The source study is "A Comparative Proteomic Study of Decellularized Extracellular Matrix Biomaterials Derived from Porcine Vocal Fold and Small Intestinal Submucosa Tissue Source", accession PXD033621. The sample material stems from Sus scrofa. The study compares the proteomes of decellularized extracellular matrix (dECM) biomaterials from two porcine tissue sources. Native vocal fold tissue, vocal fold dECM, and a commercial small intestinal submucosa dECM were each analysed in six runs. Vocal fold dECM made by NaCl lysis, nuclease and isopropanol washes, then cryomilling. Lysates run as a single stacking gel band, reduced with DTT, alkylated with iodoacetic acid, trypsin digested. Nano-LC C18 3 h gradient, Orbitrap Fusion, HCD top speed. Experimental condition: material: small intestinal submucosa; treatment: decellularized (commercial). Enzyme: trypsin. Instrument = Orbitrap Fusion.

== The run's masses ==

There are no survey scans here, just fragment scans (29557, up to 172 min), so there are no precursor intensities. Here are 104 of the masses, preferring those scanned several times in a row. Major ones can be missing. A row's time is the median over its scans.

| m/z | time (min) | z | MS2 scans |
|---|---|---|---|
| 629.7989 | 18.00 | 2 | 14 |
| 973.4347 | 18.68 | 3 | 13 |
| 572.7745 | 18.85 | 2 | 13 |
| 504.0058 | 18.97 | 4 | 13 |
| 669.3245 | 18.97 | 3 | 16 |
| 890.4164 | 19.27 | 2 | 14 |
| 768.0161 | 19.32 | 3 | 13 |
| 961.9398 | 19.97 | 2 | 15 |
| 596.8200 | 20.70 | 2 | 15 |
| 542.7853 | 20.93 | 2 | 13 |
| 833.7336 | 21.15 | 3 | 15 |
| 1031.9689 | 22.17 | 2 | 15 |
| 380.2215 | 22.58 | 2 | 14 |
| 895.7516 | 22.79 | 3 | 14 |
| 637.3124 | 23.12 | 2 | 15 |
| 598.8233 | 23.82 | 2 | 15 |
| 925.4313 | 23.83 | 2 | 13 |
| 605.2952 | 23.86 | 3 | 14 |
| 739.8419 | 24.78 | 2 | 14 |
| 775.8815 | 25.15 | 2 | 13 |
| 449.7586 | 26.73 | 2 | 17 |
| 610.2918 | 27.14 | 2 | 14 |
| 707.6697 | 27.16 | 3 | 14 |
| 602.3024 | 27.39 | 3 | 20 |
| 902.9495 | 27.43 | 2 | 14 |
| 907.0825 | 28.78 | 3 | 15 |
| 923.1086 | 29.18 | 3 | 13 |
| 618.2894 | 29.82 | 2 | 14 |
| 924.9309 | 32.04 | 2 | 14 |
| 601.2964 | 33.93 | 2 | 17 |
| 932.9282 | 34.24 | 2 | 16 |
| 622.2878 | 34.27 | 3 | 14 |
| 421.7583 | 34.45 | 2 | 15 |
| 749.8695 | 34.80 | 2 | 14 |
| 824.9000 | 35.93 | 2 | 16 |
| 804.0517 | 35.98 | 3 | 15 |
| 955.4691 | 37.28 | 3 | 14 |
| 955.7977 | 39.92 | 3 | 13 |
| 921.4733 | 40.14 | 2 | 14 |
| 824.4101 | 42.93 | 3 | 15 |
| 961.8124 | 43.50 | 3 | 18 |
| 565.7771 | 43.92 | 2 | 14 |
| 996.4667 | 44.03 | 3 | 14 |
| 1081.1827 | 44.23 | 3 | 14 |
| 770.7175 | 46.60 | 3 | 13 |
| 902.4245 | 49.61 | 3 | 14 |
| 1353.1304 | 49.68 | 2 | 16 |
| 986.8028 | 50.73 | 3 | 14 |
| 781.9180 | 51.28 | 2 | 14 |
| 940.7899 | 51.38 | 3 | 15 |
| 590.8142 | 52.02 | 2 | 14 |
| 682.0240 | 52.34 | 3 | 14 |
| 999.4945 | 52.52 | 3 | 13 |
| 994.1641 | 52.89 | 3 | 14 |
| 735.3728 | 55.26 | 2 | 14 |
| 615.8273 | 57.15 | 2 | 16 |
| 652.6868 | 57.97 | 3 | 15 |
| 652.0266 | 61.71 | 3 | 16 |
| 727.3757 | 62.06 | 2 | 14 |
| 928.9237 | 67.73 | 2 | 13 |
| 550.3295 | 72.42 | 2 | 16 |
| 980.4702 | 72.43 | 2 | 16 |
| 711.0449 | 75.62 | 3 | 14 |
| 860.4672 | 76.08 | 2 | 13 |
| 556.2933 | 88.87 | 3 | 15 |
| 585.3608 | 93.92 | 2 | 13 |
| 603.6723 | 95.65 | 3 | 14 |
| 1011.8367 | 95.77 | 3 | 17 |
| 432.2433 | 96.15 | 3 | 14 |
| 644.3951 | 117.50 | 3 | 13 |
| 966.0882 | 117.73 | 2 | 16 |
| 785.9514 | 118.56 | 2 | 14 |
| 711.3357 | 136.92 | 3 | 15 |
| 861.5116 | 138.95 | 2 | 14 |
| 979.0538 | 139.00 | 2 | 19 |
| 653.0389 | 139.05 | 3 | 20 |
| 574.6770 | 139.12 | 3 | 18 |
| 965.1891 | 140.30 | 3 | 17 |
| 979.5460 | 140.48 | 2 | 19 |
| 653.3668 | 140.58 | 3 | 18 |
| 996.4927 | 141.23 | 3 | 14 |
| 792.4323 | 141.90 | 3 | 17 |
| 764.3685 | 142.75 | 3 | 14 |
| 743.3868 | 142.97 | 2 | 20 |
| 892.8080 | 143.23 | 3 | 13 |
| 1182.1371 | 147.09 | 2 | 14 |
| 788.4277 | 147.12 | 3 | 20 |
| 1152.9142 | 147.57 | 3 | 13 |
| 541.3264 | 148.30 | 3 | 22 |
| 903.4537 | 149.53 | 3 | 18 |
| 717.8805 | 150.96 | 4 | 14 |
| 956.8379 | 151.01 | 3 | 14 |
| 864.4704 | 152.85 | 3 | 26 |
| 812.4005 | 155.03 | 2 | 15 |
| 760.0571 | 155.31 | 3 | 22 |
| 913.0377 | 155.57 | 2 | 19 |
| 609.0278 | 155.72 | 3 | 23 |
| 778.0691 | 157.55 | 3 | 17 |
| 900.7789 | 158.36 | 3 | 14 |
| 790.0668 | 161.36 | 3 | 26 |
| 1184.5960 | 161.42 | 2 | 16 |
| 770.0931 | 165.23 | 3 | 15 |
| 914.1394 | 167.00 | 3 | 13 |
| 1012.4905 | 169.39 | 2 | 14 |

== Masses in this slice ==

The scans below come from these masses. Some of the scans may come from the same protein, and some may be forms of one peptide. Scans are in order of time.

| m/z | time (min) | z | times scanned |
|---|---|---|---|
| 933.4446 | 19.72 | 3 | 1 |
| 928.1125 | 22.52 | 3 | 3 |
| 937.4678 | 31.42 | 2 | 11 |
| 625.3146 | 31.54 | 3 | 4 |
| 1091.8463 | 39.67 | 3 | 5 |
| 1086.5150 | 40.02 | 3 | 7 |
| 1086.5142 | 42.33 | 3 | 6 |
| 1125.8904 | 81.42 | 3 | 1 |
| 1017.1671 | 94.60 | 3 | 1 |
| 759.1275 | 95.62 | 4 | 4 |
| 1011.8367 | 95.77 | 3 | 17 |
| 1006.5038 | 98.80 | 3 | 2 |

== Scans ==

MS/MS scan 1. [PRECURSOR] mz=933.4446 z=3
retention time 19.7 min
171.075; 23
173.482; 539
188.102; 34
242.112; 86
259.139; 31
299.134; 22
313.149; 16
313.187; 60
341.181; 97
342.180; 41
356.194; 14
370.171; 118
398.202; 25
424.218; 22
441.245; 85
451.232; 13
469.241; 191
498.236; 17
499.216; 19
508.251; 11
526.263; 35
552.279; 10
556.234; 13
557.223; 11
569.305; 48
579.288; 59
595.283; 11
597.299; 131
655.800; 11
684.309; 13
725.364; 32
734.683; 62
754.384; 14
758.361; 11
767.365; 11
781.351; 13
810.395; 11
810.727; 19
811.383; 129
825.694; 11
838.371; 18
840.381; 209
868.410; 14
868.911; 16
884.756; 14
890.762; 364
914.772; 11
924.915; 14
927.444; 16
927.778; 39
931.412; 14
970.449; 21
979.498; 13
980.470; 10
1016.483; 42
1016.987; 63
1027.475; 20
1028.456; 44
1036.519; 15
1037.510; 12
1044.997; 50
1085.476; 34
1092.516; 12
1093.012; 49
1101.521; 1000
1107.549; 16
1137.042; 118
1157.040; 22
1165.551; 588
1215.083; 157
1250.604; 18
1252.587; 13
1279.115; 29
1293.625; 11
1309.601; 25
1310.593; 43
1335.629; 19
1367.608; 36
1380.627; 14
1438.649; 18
Proposed sequence: GAP[Oxidation]GAVGAP[Oxidation]GPAGANGDRGEAGPAGPAGP[Oxidation]AGP[Oxidation]R, 25% / GAP[Oxidation]GAVGAP[Oxidation]GPAGANGDRGEAGPAGP[Oxidation]AGP[Oxidation]AGPR, 25% / GAP[Oxidation]GAVGAP[Oxidation]GPAGANGDRGEAGPAGP[Oxidation]AGPAGP[Oxidation]R, 25% / another sequence or form, 25%
The site of the modification is ambiguous.
Interpreted peaks (first sequence): 754.384 y8 | 979.498 y11 | 1036.519 y12 | 1107.549 y13 | 1293.625 y15 | 725.364 y16++ | 811.383 y18++ | 868.410 y19++ | 1016.483 y23++ | 1044.997 y24++ | 1101.521 y25++ | 1137.042 y26++ | 1165.551 y27++ | 1215.083 y28++ | 1250.604 y29++ | 1279.115 y30++ | 1335.629 y31++ | 890.762 y31+++ | 242.112 b3 | 299.134 b4 | 370.171 b5 | 469.241 b6 | 526.263 b7 | 597.299 b8 | 767.365 b10 | 1092.516 y25-H2O++ | 1093.012 y25-NH3++ | 1157.040 y27-NH3++ | 451.232 b6-H2O | 508.251 b7-H2O | 579.288 b8-H2O | 342.180 a5 | 441.245 a6 | 569.305 a8 | 927.444 parent-H2O+++ | 927.778 parent-NH3+++ | 171.075 int. P[Oxidation]G | 313.149 int. AP[Oxidation]GA | 341.181 int. P[Oxidation]GAV | 398.202 int. P[Oxidation]GAVG | 868.911 y19++ isotope | 1016.987 y23++ isotope

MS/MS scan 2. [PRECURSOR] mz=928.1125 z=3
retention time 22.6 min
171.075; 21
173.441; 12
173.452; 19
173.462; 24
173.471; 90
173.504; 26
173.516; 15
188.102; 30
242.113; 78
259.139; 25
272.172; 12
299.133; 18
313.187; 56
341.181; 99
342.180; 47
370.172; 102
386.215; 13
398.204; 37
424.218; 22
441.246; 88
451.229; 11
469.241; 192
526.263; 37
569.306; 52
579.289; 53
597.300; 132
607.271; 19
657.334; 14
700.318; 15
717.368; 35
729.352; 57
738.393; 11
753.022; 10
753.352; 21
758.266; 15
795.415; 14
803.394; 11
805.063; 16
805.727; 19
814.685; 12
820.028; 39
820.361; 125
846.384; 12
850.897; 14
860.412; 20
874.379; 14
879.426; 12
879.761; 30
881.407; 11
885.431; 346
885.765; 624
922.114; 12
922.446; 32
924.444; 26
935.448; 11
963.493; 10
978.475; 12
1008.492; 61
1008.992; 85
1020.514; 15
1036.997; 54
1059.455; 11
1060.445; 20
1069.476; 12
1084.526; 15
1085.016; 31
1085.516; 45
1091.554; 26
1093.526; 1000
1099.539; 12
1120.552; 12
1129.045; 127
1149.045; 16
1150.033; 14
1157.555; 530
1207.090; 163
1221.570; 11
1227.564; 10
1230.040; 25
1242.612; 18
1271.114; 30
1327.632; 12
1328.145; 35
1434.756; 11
Proposed sequence: GAP[Oxidation]GAVGAP[Oxidation]GPAGANGDRGEAGPAGP[Oxidation]AGPAGPR, 35% / GAP[Oxidation]GAVGAP[Oxidation]GPAGANGDRGEAGPAGPAGP[Oxidation]AGPR, 35% / another sequence or form, 30%
The site of the modification is ambiguous.
Interpreted peaks (first sequence): 272.172 y2 | 738.393 y8 | 795.415 y9 | 398.204 y9++ | 963.493 y11 | 1020.514 y12 | 1091.554 y13 | 717.368 y16++ | 803.394 y18++ | 860.412 y19++ | 924.444 y21++ | 1008.492 y23++ | 1036.997 y24++ | 1093.526 y25++ | 1129.045 y26++ | 1157.555 y27++ | 1207.090 y28++ | 1242.612 y29++ | 1271.114 y30++ | 1327.632 y31++ | 885.431 y31+++ | 242.113 b3 | 299.133 b4 | 370.172 b5 | 469.241 b6 | 526.263 b7 | 597.300 b8 | 935.448 b12 | 753.352 b18++ | 846.384 b20++ | 1227.564 b30++ | 1084.526 y25-H2O++ | 1085.016 y25-NH3++ | 1149.045 y27-NH3++ | 451.229 b6-H2O | 579.289 b8-H2O | 342.180 a5 | 441.246 a6 | 569.306 a8 | 922.114 parent-H2O+++ | 922.446 parent-NH3+++ | 171.075 int. P[Oxidation]G | 341.181 int. P[Oxidation]GAV | 885.765 y31+++ isotope | 1008.992 y23++ isotope | 1085.516 y25-NH3++ isotope | 1328.145 y31++ isotope

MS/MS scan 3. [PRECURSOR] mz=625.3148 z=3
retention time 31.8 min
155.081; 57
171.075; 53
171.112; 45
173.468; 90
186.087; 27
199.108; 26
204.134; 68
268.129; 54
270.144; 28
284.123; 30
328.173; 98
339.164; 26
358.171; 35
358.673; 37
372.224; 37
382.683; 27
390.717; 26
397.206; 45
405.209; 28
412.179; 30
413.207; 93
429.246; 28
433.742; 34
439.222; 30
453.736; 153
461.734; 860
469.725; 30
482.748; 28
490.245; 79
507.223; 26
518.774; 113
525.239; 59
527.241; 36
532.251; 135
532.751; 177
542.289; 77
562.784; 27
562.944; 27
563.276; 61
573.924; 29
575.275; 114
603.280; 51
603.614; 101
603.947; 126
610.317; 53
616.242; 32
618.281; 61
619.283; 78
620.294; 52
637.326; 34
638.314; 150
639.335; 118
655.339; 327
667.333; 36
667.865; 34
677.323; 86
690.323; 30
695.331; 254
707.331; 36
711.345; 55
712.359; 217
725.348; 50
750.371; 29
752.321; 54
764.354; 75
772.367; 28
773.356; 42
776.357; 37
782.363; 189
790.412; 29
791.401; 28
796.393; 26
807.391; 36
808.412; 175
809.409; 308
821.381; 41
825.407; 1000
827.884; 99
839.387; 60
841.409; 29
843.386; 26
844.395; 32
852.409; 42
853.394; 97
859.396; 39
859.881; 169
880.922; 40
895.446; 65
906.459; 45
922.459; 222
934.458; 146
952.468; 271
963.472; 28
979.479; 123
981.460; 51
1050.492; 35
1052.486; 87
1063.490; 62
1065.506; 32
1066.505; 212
Proposed sequence: IGP[Oxidation]P[Oxidation]GPSGISGPP[Oxidation]GP[Oxidation]P[Oxidation]GPAGK, 50% / IGPP[Oxidation]GP[Oxidation]SGISGPP[Oxidation]GP[Oxidation]P[Oxidation]GPAGK, 20% / another sequence or form, 30%
The site of the modification is ambiguous.
Interpreted peaks (first sequence): 204.134 y2 | 372.224 y4 | 429.246 y5 | 542.289 y6 | 655.339 y7 | 328.173 y7++ | 712.359 y8 | 825.407 y9 | 413.207 y9++ | 922.459 y10 | 461.734 y10++ | 979.479 y11 | 490.245 y11++ | 1066.505 y12 | 852.409 y19++ | 880.922 y20++ | 171.112 b2 | 397.206 b4 | 638.314 b7 | 695.331 b8 | 808.412 b9 | 895.446 b10 | 952.468 b11 | 620.294 b7-H2O | 677.323 b8-H2O | 790.412 b9-H2O | 934.458 b11-H2O | 610.317 a7 | 155.081 int. GP | 171.075 int. GP[Oxidation] | 268.129 int. P[Oxidation]GP | 284.123 int. GP[Oxidation]P[Oxidation] | 339.164 int. P[Oxidation]GPA | 412.179 int. P[Oxidation]GPSG

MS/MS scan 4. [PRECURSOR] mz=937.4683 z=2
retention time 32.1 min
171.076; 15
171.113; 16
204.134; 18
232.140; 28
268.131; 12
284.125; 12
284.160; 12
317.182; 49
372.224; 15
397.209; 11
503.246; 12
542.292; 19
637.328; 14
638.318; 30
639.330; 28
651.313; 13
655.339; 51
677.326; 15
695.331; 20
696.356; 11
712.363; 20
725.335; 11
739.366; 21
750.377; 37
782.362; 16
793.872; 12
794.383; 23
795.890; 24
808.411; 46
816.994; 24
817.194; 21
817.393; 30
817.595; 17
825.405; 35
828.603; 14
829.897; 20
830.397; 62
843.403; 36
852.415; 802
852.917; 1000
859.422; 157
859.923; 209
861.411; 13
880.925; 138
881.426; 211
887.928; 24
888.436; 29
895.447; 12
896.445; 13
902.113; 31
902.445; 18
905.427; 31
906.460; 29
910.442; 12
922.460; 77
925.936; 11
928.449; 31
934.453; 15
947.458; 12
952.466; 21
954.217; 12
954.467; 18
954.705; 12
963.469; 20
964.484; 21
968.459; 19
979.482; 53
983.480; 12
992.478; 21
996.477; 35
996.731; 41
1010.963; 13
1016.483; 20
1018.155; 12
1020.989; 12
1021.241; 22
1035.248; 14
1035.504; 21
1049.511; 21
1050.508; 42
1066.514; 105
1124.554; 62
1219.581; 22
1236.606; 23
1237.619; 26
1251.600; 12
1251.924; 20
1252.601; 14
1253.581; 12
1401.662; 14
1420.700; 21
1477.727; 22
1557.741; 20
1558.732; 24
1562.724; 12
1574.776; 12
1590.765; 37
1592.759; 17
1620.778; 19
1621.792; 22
Proposed sequence: IGP[Oxidation]P[Oxidation]GPSGISGPP[Oxidation]GP[Oxidation]P[Oxidation]GPAGK, 75% / another sequence or form, 25%
Interpreted peaks: 204.134 y2 | 372.224 y4 | 542.292 y6 | 655.339 y7 | 712.363 y8 | 825.405 y9 | 922.460 y10 | 979.482 y11 | 1066.514 y12 | 1236.606 y14 | 1420.700 y16 | 1477.727 y17 | 739.366 y17++ | 1590.765 y18 | 795.890 y18++ | 852.415 y19++ | 880.925 y20++ | 171.113 b2 | 284.160 b3 | 397.209 b4 | 638.318 b7 | 695.331 b8 | 808.411 b9 | 895.447 b10 | 952.466 b11 | 1049.511 b12 | 1219.581 b14 | 905.427 y10-NH3 | 843.403 y19-H2O++ | 677.326 b8-H2O | 934.453 b11-H2O | 928.449 parent-H2O++ | 268.131 int. P[Oxidation]GP | 284.125 int. GP[Oxidation]P[Oxidation] | 852.917 y19++ isotope | 881.426 y20++ isotope | 896.445 b10 isotope | 1237.619 y14 isotope

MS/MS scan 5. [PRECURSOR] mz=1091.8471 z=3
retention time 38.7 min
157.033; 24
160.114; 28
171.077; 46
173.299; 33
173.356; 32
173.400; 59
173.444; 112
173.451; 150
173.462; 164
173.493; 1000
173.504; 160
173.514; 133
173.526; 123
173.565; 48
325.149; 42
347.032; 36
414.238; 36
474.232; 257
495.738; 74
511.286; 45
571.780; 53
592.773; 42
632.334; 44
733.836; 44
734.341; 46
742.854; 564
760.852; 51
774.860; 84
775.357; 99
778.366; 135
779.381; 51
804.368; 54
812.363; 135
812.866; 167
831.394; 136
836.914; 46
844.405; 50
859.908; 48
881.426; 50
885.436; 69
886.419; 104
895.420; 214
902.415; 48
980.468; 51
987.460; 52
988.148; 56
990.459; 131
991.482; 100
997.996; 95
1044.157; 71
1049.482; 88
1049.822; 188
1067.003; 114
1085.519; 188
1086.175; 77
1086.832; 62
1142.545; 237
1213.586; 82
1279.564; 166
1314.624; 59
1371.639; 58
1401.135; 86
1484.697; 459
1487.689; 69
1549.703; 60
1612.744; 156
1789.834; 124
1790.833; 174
Proposed sequence: GP[Oxidation]SGPP[Oxidation]GPDGNKGEP[Oxidation]GVLGAP[Oxidation]GTAGP[Oxidation]SGPSGLP[Oxidation]GER, 15% / GP[Oxidation]SGPP[Oxidation]GPDGNKGEP[Oxidation]GVLGAP[Oxidation]GTAGPSGP[Oxidation]SGLP[Oxidation]GER, 10% / another sequence or form, 75%
The site of the modification is ambiguous.
Interpreted peaks (first sequence): 474.232 y4 | 885.436 y9 | 1085.519 y11 | 1142.545 y12 | 571.780 y12++ | 1213.586 y13 | 1314.624 y14 | 1371.639 y15 | 1484.697 y16 | 742.854 y16++ | 778.366 y17++ | 1612.744 y18 | 997.996 y22++ | 171.077 b2 | 1279.564 b14 | 774.860 b17++ | 831.394 b18++ | 859.908 b19++ | 1789.834 b20 | 895.420 b20++ | 980.468 b22++ | 733.836 y16-H2O++ | 734.341 y16-NH3++ | 886.419 b20-H2O++ | 1086.175 parent-NH3+++ | 325.149 int. GPP[Oxidation]G | 511.286 int. P[Oxidation]GVLGA | 775.357 b17++ isotope | 1790.833 b20 isotope

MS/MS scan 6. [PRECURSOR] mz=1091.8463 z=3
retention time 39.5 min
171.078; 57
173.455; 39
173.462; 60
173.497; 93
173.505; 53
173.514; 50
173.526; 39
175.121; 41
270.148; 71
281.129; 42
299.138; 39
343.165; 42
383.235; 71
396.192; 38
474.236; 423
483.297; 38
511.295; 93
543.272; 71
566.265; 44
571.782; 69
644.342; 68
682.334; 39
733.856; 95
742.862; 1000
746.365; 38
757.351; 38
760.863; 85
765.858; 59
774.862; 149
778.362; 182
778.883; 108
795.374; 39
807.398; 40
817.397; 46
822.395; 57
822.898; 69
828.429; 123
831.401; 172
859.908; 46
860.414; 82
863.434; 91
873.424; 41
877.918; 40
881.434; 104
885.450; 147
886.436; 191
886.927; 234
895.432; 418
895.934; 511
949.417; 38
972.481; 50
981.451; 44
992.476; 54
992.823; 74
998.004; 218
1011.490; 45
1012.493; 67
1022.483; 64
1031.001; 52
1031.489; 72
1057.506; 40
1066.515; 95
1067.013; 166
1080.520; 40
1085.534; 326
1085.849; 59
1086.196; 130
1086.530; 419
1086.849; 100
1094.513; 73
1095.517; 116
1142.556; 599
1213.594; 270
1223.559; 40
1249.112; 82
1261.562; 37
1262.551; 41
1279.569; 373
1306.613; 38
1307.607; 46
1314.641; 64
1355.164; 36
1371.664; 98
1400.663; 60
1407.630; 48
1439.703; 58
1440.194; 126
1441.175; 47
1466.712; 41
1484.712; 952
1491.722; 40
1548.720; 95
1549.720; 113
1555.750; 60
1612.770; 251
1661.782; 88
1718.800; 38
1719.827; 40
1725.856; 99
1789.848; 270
Proposed sequence: GPSGPP[Oxidation]GP[Oxidation]DGNKGEP[Oxidation]GVLGAP[Oxidation]GTAGP[Oxidation]SGPSGLP[Oxidation]GER, 70% / another sequence or form, 30%
Interpreted peaks: 175.121 y1 | 474.236 y4 | 644.342 y6 | 828.429 y8 | 885.450 y9 | 972.481 y10 | 1085.534 y11 | 543.272 y11++ | 1142.556 y12 | 571.782 y12++ | 1213.594 y13 | 1314.641 y14 | 1371.664 y15 | 1484.712 y16 | 742.862 y16++ | 1555.750 y17 | 1612.770 y18 | 1725.856 y19 | 863.434 y19++ | 998.004 y22++ | 1439.703 y31++ | 1011.490 y33+++ | 299.138 b4 | 396.192 b5 | 566.265 b7 | 1279.569 b14 | 1548.720 b17 | 774.862 b17++ | 1661.782 b18 | 831.401 b18++ | 1718.800 b19 | 859.908 b19++ | 1789.848 b20 | 895.432 b20++ | 1031.001 b23++ | 1066.515 b24++ | 1223.559 b28++ | 1400.663 b32++ | 1466.712 y16-H2O | 733.856 y16-H2O++ | 281.129 b4-H2O | 1261.562 b14-H2O | 1262.551 b14-NH3 | 765.858 b17-H2O++ | 822.395 b18-H2O++ | 886.927 b20-NH3++ | 1022.483 b23-NH3++ | 1057.506 b24-H2O++ | 1306.613 b30-H2O++ | 1085.849 parent-H2O+++ | 171.078 int. P[Oxidation]G | 270.148 int. P[Oxidation]GV | 343.165 int. AP[Oxidation]GT | 383.235 int. P[Oxidation]GVL | 511.295 int. P[Oxidation]GVLGA | 822.898 b18-H2O++ isotope | 860.414 b19++ isotope | 895.934 b20++ isotope | 1067.013 b24++ isotope | 1086.530 y11 isotope | 1440.194 y31++ isotope | 1549.720 b17 isotope

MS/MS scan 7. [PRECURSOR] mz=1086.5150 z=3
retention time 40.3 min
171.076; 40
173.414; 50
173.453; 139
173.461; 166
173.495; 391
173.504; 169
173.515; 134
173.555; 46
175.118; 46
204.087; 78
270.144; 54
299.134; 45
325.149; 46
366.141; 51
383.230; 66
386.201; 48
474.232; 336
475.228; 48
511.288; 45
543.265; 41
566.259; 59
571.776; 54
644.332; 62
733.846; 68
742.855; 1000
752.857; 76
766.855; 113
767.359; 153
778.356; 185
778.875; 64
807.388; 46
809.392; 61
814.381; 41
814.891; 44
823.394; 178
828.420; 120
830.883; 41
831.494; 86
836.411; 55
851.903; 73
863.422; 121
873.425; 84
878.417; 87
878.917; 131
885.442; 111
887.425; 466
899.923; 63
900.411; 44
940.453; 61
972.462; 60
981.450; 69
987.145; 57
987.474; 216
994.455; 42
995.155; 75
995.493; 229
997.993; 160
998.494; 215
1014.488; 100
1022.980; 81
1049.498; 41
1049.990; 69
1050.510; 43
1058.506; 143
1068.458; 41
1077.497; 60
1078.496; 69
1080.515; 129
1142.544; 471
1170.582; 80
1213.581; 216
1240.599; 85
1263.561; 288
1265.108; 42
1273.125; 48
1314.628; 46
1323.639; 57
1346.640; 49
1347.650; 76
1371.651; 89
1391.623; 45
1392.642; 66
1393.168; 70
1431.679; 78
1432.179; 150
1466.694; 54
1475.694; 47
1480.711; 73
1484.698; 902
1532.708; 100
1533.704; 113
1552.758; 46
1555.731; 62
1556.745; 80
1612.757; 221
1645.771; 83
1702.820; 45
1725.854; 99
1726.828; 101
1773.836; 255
Proposed sequence: GPSGPP[Oxidation]GPDGNKGEP[Oxidation]GVLGAP[Oxidation]GTAGP[Oxidation]SGPSGLP[Oxidation]GER, 70% / another sequence or form, 30%
Interpreted peaks: 175.118 y1 | 474.232 y4 | 644.332 y6 | 828.420 y8 | 885.442 y9 | 972.462 y10 | 543.265 y11++ | 1142.544 y12 | 571.776 y12++ | 1213.581 y13 | 1314.628 y14 | 1371.651 y15 | 1484.698 y16 | 742.855 y16++ | 1555.731 y17 | 1612.757 y18 | 1725.854 y19 | 863.422 y19++ | 997.993 y22++ | 1240.599 y27++ | 1346.640 y29++ | 1431.679 y31++ | 299.134 b4 | 566.259 b7 | 1077.497 b12 | 1263.561 b14 | 1532.708 b17 | 766.855 b17++ | 1645.771 b18 | 823.394 b18++ | 1702.820 b19 | 851.903 b19++ | 1773.836 b20 | 887.425 b20++ | 1022.980 b23++ | 1058.506 b24++ | 1392.642 b32++ | 1466.694 y16-H2O | 733.846 y16-H2O++ | 814.381 b18-H2O++ | 814.891 b18-NH3++ | 878.417 b20-H2O++ | 878.917 b20-NH3++ | 1049.498 b24-H2O++ | 1049.990 b24-NH3++ | 1078.496 b25-NH3++ | 1533.704 b35-NH3++ | 1080.515 parent-H2O+++ | 171.076 int. P[Oxidation]G | 270.144 int. P[Oxidation]GV | 325.149 int. GPP[Oxidation]G | 383.230 int. P[Oxidation]GVL | 511.288 int. P[Oxidation]GVLGA | 767.359 b17++ isotope | 998.494 y22++ isotope | 1432.179 y31++ isotope | 1556.745 y17 isotope

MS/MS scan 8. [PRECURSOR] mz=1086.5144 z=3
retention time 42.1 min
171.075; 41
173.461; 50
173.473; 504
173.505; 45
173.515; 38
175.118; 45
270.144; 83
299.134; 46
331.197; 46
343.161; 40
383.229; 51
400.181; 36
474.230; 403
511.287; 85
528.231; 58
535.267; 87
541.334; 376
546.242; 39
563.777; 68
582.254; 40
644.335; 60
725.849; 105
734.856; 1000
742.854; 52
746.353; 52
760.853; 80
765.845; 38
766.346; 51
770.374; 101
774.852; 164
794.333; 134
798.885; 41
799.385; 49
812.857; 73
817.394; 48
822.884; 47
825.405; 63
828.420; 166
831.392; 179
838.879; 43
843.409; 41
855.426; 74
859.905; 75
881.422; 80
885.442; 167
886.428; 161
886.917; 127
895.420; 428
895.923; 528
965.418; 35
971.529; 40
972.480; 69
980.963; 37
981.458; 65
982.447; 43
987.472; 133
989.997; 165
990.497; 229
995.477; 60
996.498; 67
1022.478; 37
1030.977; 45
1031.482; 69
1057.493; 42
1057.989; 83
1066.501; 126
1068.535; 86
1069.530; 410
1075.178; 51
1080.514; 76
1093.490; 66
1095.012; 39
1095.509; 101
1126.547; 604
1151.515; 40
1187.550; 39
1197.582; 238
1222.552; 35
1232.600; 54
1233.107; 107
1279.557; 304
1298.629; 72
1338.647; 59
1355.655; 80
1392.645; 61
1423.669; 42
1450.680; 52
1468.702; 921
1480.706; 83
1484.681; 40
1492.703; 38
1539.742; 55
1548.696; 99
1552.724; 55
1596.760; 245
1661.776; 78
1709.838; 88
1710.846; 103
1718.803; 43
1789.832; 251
Proposed sequence: GPSGP[Oxidation]P[Oxidation]GPDGNKGEP[Oxidation]GVLGAP[Oxidation]GTAGPSGPSGLP[Oxidation]GER, 50% / GP[Oxidation]SGPP[Oxidation]GPDGNKGEP[Oxidation]GVLGAP[Oxidation]GTAGPSGPSGLP[Oxidation]GER, 25% / another sequence or form, 25%
The site of the modification is ambiguous.
Interpreted peaks (first sequence): 175.118 y1 | 474.230 y4 | 644.335 y6 | 828.420 y8 | 885.442 y9 | 972.480 y10 | 1069.530 y11 | 535.267 y11++ | 1126.547 y12 | 563.777 y12++ | 1197.582 y13 | 1298.629 y14 | 1355.655 y15 | 1468.702 y16 | 734.856 y16++ | 1539.742 y17 | 770.374 y17++ | 1596.760 y18 | 798.885 y18++ | 1709.838 y19 | 855.426 y19++ | 989.997 y22++ | 1232.600 y27++ | 1338.647 y29++ | 1423.669 y31++ | 299.134 b4 | 582.254 b7 | 794.333 b9 | 1093.490 b12 | 1279.557 b14 | 1548.696 b17 | 774.852 b17++ | 1661.776 b18 | 831.392 b18++ | 1718.803 b19 | 859.905 b19++ | 1789.832 b20 | 895.420 b20++ | 1030.977 b23++ | 1066.501 b24++ | 1095.012 b25++ | 1392.645 b32++ | 1450.680 y16-H2O | 725.849 y16-H2O++ | 765.845 b17-H2O++ | 766.346 b17-NH3++ | 822.884 b18-NH3++ | 886.917 b20-NH3++ | 1022.478 b23-NH3++ | 1057.493 b24-H2O++ | 1057.989 b24-NH3++ | 1080.514 parent-H2O+++ | 171.075 int. GP[Oxidation] | 270.144 int. P[Oxidation]GV | 343.161 int. AP[Oxidation]GT | 383.229 int. P[Oxidation]GVL | 400.181 int. P[Oxidation]GTAG | 511.287 int. P[Oxidation]GVLGA | 799.385 y18++ isotope | 895.923 b20++ isotope | 990.497 y22++ isotope | 1031.482 b23++ isotope | 1233.107 y27++ isotope | 1710.846 y19 isotope

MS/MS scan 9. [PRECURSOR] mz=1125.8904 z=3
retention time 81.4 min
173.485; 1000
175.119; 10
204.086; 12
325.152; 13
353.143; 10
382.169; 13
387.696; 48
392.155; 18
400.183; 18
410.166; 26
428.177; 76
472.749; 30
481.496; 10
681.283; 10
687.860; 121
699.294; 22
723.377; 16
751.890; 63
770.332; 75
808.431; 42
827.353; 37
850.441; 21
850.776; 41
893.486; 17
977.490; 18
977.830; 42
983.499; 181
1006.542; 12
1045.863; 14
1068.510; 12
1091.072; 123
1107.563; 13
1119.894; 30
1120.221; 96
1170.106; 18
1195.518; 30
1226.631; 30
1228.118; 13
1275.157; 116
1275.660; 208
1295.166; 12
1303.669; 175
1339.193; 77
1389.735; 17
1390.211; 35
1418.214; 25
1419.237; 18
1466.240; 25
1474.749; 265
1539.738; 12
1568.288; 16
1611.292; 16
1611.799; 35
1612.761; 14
Proposed sequence: GPSGEP[Oxidation]GTAGPP[Oxidation]GTP[Oxidation]GPQGILGAP[Oxidation]GFLGLP[Oxidation]GSRGER, 70% / another sequence or form, 30%
Interpreted peaks: 175.119 y1 | 387.696 y7++ | 472.749 y9++ | 687.860 y13++ | 723.377 y14++ | 751.890 y15++ | 808.431 y16++ | 893.486 y18++ | 1091.072 y22++ | 1170.106 y24++ | 1226.631 y25++ | 1275.157 y26++ | 1303.669 y27++ | 1339.193 y28++ | 1418.214 y30++ | 1474.749 y31++ | 1611.292 y34++ | 428.177 b5 | 699.294 b8 | 770.332 b9 | 827.353 b10 | 1195.518 b14 | 1295.166 y27-NH3++ | 1466.240 y31-NH3++ | 410.166 b5-H2O | 681.283 b8-H2O | 400.183 a5 | 1119.894 parent-H2O+++ | 1120.221 parent-NH3+++ | 325.152 int. GPP[Oxidation]G | 1275.660 y26++ isotope | 1611.799 y34++ isotope

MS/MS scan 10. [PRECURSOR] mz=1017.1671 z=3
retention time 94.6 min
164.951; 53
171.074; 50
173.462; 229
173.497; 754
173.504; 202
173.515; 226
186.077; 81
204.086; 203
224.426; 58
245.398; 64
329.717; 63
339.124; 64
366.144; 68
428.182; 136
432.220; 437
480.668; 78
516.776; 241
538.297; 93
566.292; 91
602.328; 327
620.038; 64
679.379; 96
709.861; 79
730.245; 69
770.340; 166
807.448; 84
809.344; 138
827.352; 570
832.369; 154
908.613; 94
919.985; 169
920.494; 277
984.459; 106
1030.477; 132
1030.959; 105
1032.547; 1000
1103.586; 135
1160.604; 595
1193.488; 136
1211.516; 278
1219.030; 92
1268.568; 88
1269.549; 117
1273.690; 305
Proposed sequence: GPSGEP[Oxidation]GTAGP[Oxidation]P[Oxidation]GTP[Oxidation]GPQGILGAP[Oxidation]GFLGLP[Oxidation]GSR, 35% / another sequence or form, 65%
Interpreted peaks: 432.220 y4 | 602.328 y6 | 1032.547 y10 | 516.776 y10++ | 1103.586 y11 | 1160.604 y12 | 1273.690 y13 | 919.985 y19++ | 428.182 b5 | 827.352 b10 | 1211.516 b14 | 809.344 b10-H2O | 171.074 int. P[Oxidation]G | 566.292 int. P[Oxidation]GPQGI | 920.494 y19++ isotope

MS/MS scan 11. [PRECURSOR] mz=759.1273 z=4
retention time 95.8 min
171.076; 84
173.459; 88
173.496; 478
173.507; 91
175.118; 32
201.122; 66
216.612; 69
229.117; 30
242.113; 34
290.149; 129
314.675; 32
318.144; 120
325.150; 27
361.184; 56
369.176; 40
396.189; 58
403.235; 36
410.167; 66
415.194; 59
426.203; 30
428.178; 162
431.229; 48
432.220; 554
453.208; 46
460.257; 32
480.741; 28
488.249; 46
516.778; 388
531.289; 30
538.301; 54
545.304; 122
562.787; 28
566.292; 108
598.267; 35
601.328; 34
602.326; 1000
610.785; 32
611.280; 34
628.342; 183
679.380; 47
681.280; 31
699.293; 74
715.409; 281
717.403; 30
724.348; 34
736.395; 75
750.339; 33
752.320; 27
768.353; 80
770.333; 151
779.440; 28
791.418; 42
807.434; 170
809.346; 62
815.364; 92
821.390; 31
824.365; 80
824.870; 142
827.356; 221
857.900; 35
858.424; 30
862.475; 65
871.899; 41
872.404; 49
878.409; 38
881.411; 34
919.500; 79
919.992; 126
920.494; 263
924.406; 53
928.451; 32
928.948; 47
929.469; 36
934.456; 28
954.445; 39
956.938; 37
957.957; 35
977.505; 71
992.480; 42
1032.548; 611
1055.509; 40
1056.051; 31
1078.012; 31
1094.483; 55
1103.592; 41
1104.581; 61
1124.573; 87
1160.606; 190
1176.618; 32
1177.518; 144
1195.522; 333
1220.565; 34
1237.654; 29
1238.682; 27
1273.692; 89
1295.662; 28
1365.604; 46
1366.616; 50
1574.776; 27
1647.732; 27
Proposed sequence: GPSGEP[Oxidation]GTAGPP[Oxidation]GTP[Oxidation]GPQGILGAP[Oxidation]GFLGLP[Oxidation]GSR, 70% / another sequence or form, 30%
Interpreted peaks: 175.118 y1 | 432.220 y4 | 216.612 y4++ | 545.304 y5 | 602.326 y6 | 715.409 y7 | 862.475 y8 | 919.500 y9 | 460.257 y9++ | 1032.548 y10 | 516.778 y10++ | 1103.592 y11 | 1160.606 y12 | 1273.692 y13 | 919.992 y19++ | 242.113 b3 | 428.178 b5 | 699.293 b8 | 770.333 b9 | 827.356 b10 | 924.406 b11 | 1094.483 b13 | 1195.522 b14 | 1365.604 b16 | 1647.732 b19 | 415.194 y4-NH3 | 628.342 y13-H2O++ | 410.167 b5-H2O | 681.280 b8-H2O | 752.320 b9-H2O | 809.346 b10-H2O | 1177.518 b14-H2O | 171.076 int. P[Oxidation]G | 318.144 int. P[Oxidation]GF | 325.150 int. GPP[Oxidation]G | 369.176 int. PP[Oxidation]GT | 396.189 int. P[Oxidation]GPQ | 431.229 int. P[Oxidation]GFL | 453.208 int. P[Oxidation]GPQG | 488.249 int. P[Oxidation]GFLG | 566.292 int. P[Oxidation]GPQGI | 920.494 y19++ isotope | 1366.616 b16 isotope

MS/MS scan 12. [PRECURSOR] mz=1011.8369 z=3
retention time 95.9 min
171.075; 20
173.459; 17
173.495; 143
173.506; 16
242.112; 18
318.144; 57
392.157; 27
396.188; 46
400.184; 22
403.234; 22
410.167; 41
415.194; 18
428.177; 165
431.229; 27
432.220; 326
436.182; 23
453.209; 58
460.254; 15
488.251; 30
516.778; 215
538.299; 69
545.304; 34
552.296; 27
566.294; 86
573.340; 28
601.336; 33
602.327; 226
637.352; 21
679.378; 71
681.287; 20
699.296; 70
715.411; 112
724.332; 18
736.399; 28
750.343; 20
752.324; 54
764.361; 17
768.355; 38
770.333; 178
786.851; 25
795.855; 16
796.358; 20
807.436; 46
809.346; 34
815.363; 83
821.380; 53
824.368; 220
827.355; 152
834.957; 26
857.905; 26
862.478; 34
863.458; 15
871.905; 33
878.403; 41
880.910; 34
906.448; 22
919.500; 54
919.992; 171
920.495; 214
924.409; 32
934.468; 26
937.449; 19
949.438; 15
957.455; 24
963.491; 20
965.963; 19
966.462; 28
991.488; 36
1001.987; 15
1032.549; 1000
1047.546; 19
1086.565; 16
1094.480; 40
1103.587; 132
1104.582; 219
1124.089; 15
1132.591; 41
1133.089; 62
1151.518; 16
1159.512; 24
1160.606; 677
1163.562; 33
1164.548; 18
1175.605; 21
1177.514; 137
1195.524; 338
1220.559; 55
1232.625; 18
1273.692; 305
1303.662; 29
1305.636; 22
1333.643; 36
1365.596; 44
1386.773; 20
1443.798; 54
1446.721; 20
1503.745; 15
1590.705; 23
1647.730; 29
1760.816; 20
Proposed sequence: GPSGEP[Oxidation]GTAGPP[Oxidation]GTP[Oxidation]GPQGILGAP[Oxidation]GFLGLP[Oxidation]GSR, 70% / another sequence or form, 30%
Interpreted peaks: 432.220 y4 | 545.304 y5 | 602.327 y6 | 715.411 y7 | 862.478 y8 | 919.500 y9 | 460.254 y9++ | 1032.549 y10 | 516.778 y10++ | 1103.587 y11 | 552.296 y11++ | 1160.606 y12 | 1273.692 y13 | 637.352 y13++ | 1386.773 y14 | 1443.798 y15 | 834.957 y17++ | 919.992 y19++ | 1132.591 y24++ | 1303.662 y28++ | 242.112 b3 | 428.177 b5 | 699.296 b8 | 770.333 b9 | 827.355 b10 | 924.409 b11 | 1094.480 b13 | 1195.524 b14 | 1365.596 b16 | 1590.705 b18 | 1647.730 b19 | 1760.816 b20 | 415.194 y4-NH3 | 1086.565 y11-NH3 | 410.167 b5-H2O | 681.287 b8-H2O | 752.324 b9-H2O | 809.346 b10-H2O | 1177.514 b14-H2O | 400.184 a5 | 171.075 int. P[Oxidation]G | 318.144 int. P[Oxidation]GF | 396.188 int. P[Oxidation]GPQ | 431.229 int. P[Oxidation]GFL | 453.209 int. P[Oxidation]GPQG | 488.251 int. P[Oxidation]GFLG | 566.294 int. P[Oxidation]GPQGI | 601.336 int. P[Oxidation]GFLGL | 920.495 y19++ isotope | 1133.089 y24++ isotope

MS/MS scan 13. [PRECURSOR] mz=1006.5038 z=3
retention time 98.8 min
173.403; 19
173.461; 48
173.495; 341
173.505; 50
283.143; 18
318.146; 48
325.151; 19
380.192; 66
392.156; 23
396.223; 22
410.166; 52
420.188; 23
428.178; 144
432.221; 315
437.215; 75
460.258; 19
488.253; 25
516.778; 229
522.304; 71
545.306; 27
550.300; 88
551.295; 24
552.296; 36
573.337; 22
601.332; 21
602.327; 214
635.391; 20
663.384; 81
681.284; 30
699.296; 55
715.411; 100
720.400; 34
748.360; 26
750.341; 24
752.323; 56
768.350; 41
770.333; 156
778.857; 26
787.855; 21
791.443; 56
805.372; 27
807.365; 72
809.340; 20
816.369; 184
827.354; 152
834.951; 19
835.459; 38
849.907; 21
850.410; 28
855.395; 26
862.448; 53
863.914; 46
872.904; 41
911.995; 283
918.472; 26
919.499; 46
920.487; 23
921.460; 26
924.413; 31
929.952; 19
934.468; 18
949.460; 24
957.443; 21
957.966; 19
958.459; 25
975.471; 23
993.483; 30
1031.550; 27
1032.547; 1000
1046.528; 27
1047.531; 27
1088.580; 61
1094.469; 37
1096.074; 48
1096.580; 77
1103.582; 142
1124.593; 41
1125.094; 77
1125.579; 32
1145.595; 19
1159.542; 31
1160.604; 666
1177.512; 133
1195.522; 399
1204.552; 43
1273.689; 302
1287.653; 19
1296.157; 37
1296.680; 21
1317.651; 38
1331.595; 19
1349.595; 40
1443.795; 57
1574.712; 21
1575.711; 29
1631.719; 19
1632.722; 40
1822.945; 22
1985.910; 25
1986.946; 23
Proposed sequence: GPSGEP[Oxidation]GTAGPP[Oxidation]GTPGPQGILGAP[Oxidation]GFLGLP[Oxidation]GSR, 75% / another sequence or form, 25%
Interpreted peaks: 432.221 y4 | 545.306 y5 | 602.327 y6 | 715.411 y7 | 919.499 y9 | 460.258 y9++ | 1032.547 y10 | 516.778 y10++ | 1103.582 y11 | 552.296 y11++ | 1160.604 y12 | 1273.689 y13 | 1443.795 y15 | 834.951 y17++ | 911.995 y19++ | 1096.074 y23++ | 1124.593 y24++ | 428.178 b5 | 699.296 b8 | 770.333 b9 | 827.354 b10 | 924.413 b11 | 1094.469 b13 | 1195.522 b14 | 1349.595 b16 | 1574.712 b18 | 1631.719 b19 | 410.166 b5-H2O | 681.284 b8-H2O | 752.323 b9-H2O | 809.340 b10-H2O | 1177.512 b14-H2O | 1331.595 b16-H2O | 283.143 int. GPQ | 318.146 int. P[Oxidation]GF | 325.151 int. GPP[Oxidation]G | 380.192 int. PGPQ | 396.223 int. PQGI | 437.215 int. PGPQG | 488.253 int. P[Oxidation]GFLG | 550.300 int. PGPQGI | 601.332 int. P[Oxidation]GFLGL | 835.459 y17++ isotope | 1096.580 y23++ isotope | 1125.094 y24++ isotope | 1575.711 b18 isotope

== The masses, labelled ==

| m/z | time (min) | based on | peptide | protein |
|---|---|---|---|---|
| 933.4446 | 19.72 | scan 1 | GAP[Oxidation]GAVGAP[Oxidation]GPAGANGDRGEAGPAGPAGP[Oxidation]AGP[Oxidation]R (only a guess) | COL1A2, if the peptide is right |
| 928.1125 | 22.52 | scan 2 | GAP[Oxidation]GAVGAP[Oxidation]GPAGANGDRGEAGPAGP[Oxidation]AGPAGPR (only a guess) | COL1A2, if the peptide is right |
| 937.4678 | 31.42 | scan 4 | IGP[Oxidation]P[Oxidation]GPSGISGPP[Oxidation]GP[Oxidation]P[Oxidation]GPAGK (uncertain) | COL1A2, if the peptide is right |
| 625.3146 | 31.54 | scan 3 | IGP[Oxidation]P[Oxidation]GPSGISGPP[Oxidation]GP[Oxidation]P[Oxidation]GPAGK (uncertain) | COL1A2, if the peptide is right |
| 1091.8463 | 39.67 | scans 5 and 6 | GPSGPP[Oxidation]GP[Oxidation]DGNKGEP[Oxidation]GVLGAP[Oxidation]GTAGP[Oxidation]SGPSGLP[Oxidation]GER (uncertain) | COL1A2, if the peptide is right |
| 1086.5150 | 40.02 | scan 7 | GPSGPP[Oxidation]GPDGNKGEP[Oxidation]GVLGAP[Oxidation]GTAGP[Oxidation]SGPSGLP[Oxidation]GER (uncertain) | COL1A2, if the peptide is right |
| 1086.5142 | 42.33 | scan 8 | GPSGP[Oxidation]P[Oxidation]GPDGNKGEP[Oxidation]GVLGAP[Oxidation]GTAGPSGPSGLP[Oxidation]GER (only a guess) | COL1A2, if the peptide is right |
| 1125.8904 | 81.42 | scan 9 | GPSGEP[Oxidation]GTAGPP[Oxidation]GTP[Oxidation]GPQGILGAP[Oxidation]GFLGLP[Oxidation]GSRGER (uncertain) | COL1A2, if the peptide is right |
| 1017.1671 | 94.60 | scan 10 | GPSGEP[Oxidation]GTAGP[Oxidation]P[Oxidation]GTP[Oxidation]GPQGILGAP[Oxidation]GFLGLP[Oxidation]GSR (only a guess) | COL1A2, if the peptide is right |
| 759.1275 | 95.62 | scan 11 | GPSGEP[Oxidation]GTAGPP[Oxidation]GTP[Oxidation]GPQGILGAP[Oxidation]GFLGLP[Oxidation]GSR (uncertain) | COL1A2, if the peptide is right |
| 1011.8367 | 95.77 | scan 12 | GPSGEP[Oxidation]GTAGPP[Oxidation]GTP[Oxidation]GPQGILGAP[Oxidation]GFLGLP[Oxidation]GSR (uncertain) | COL1A2, if the peptide is right |
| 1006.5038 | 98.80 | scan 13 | GPSGEP[Oxidation]GTAGPP[Oxidation]GTPGPQGILGAP[Oxidation]GFLGLP[Oxidation]GSR (uncertain) | COL1A2, if the peptide is right |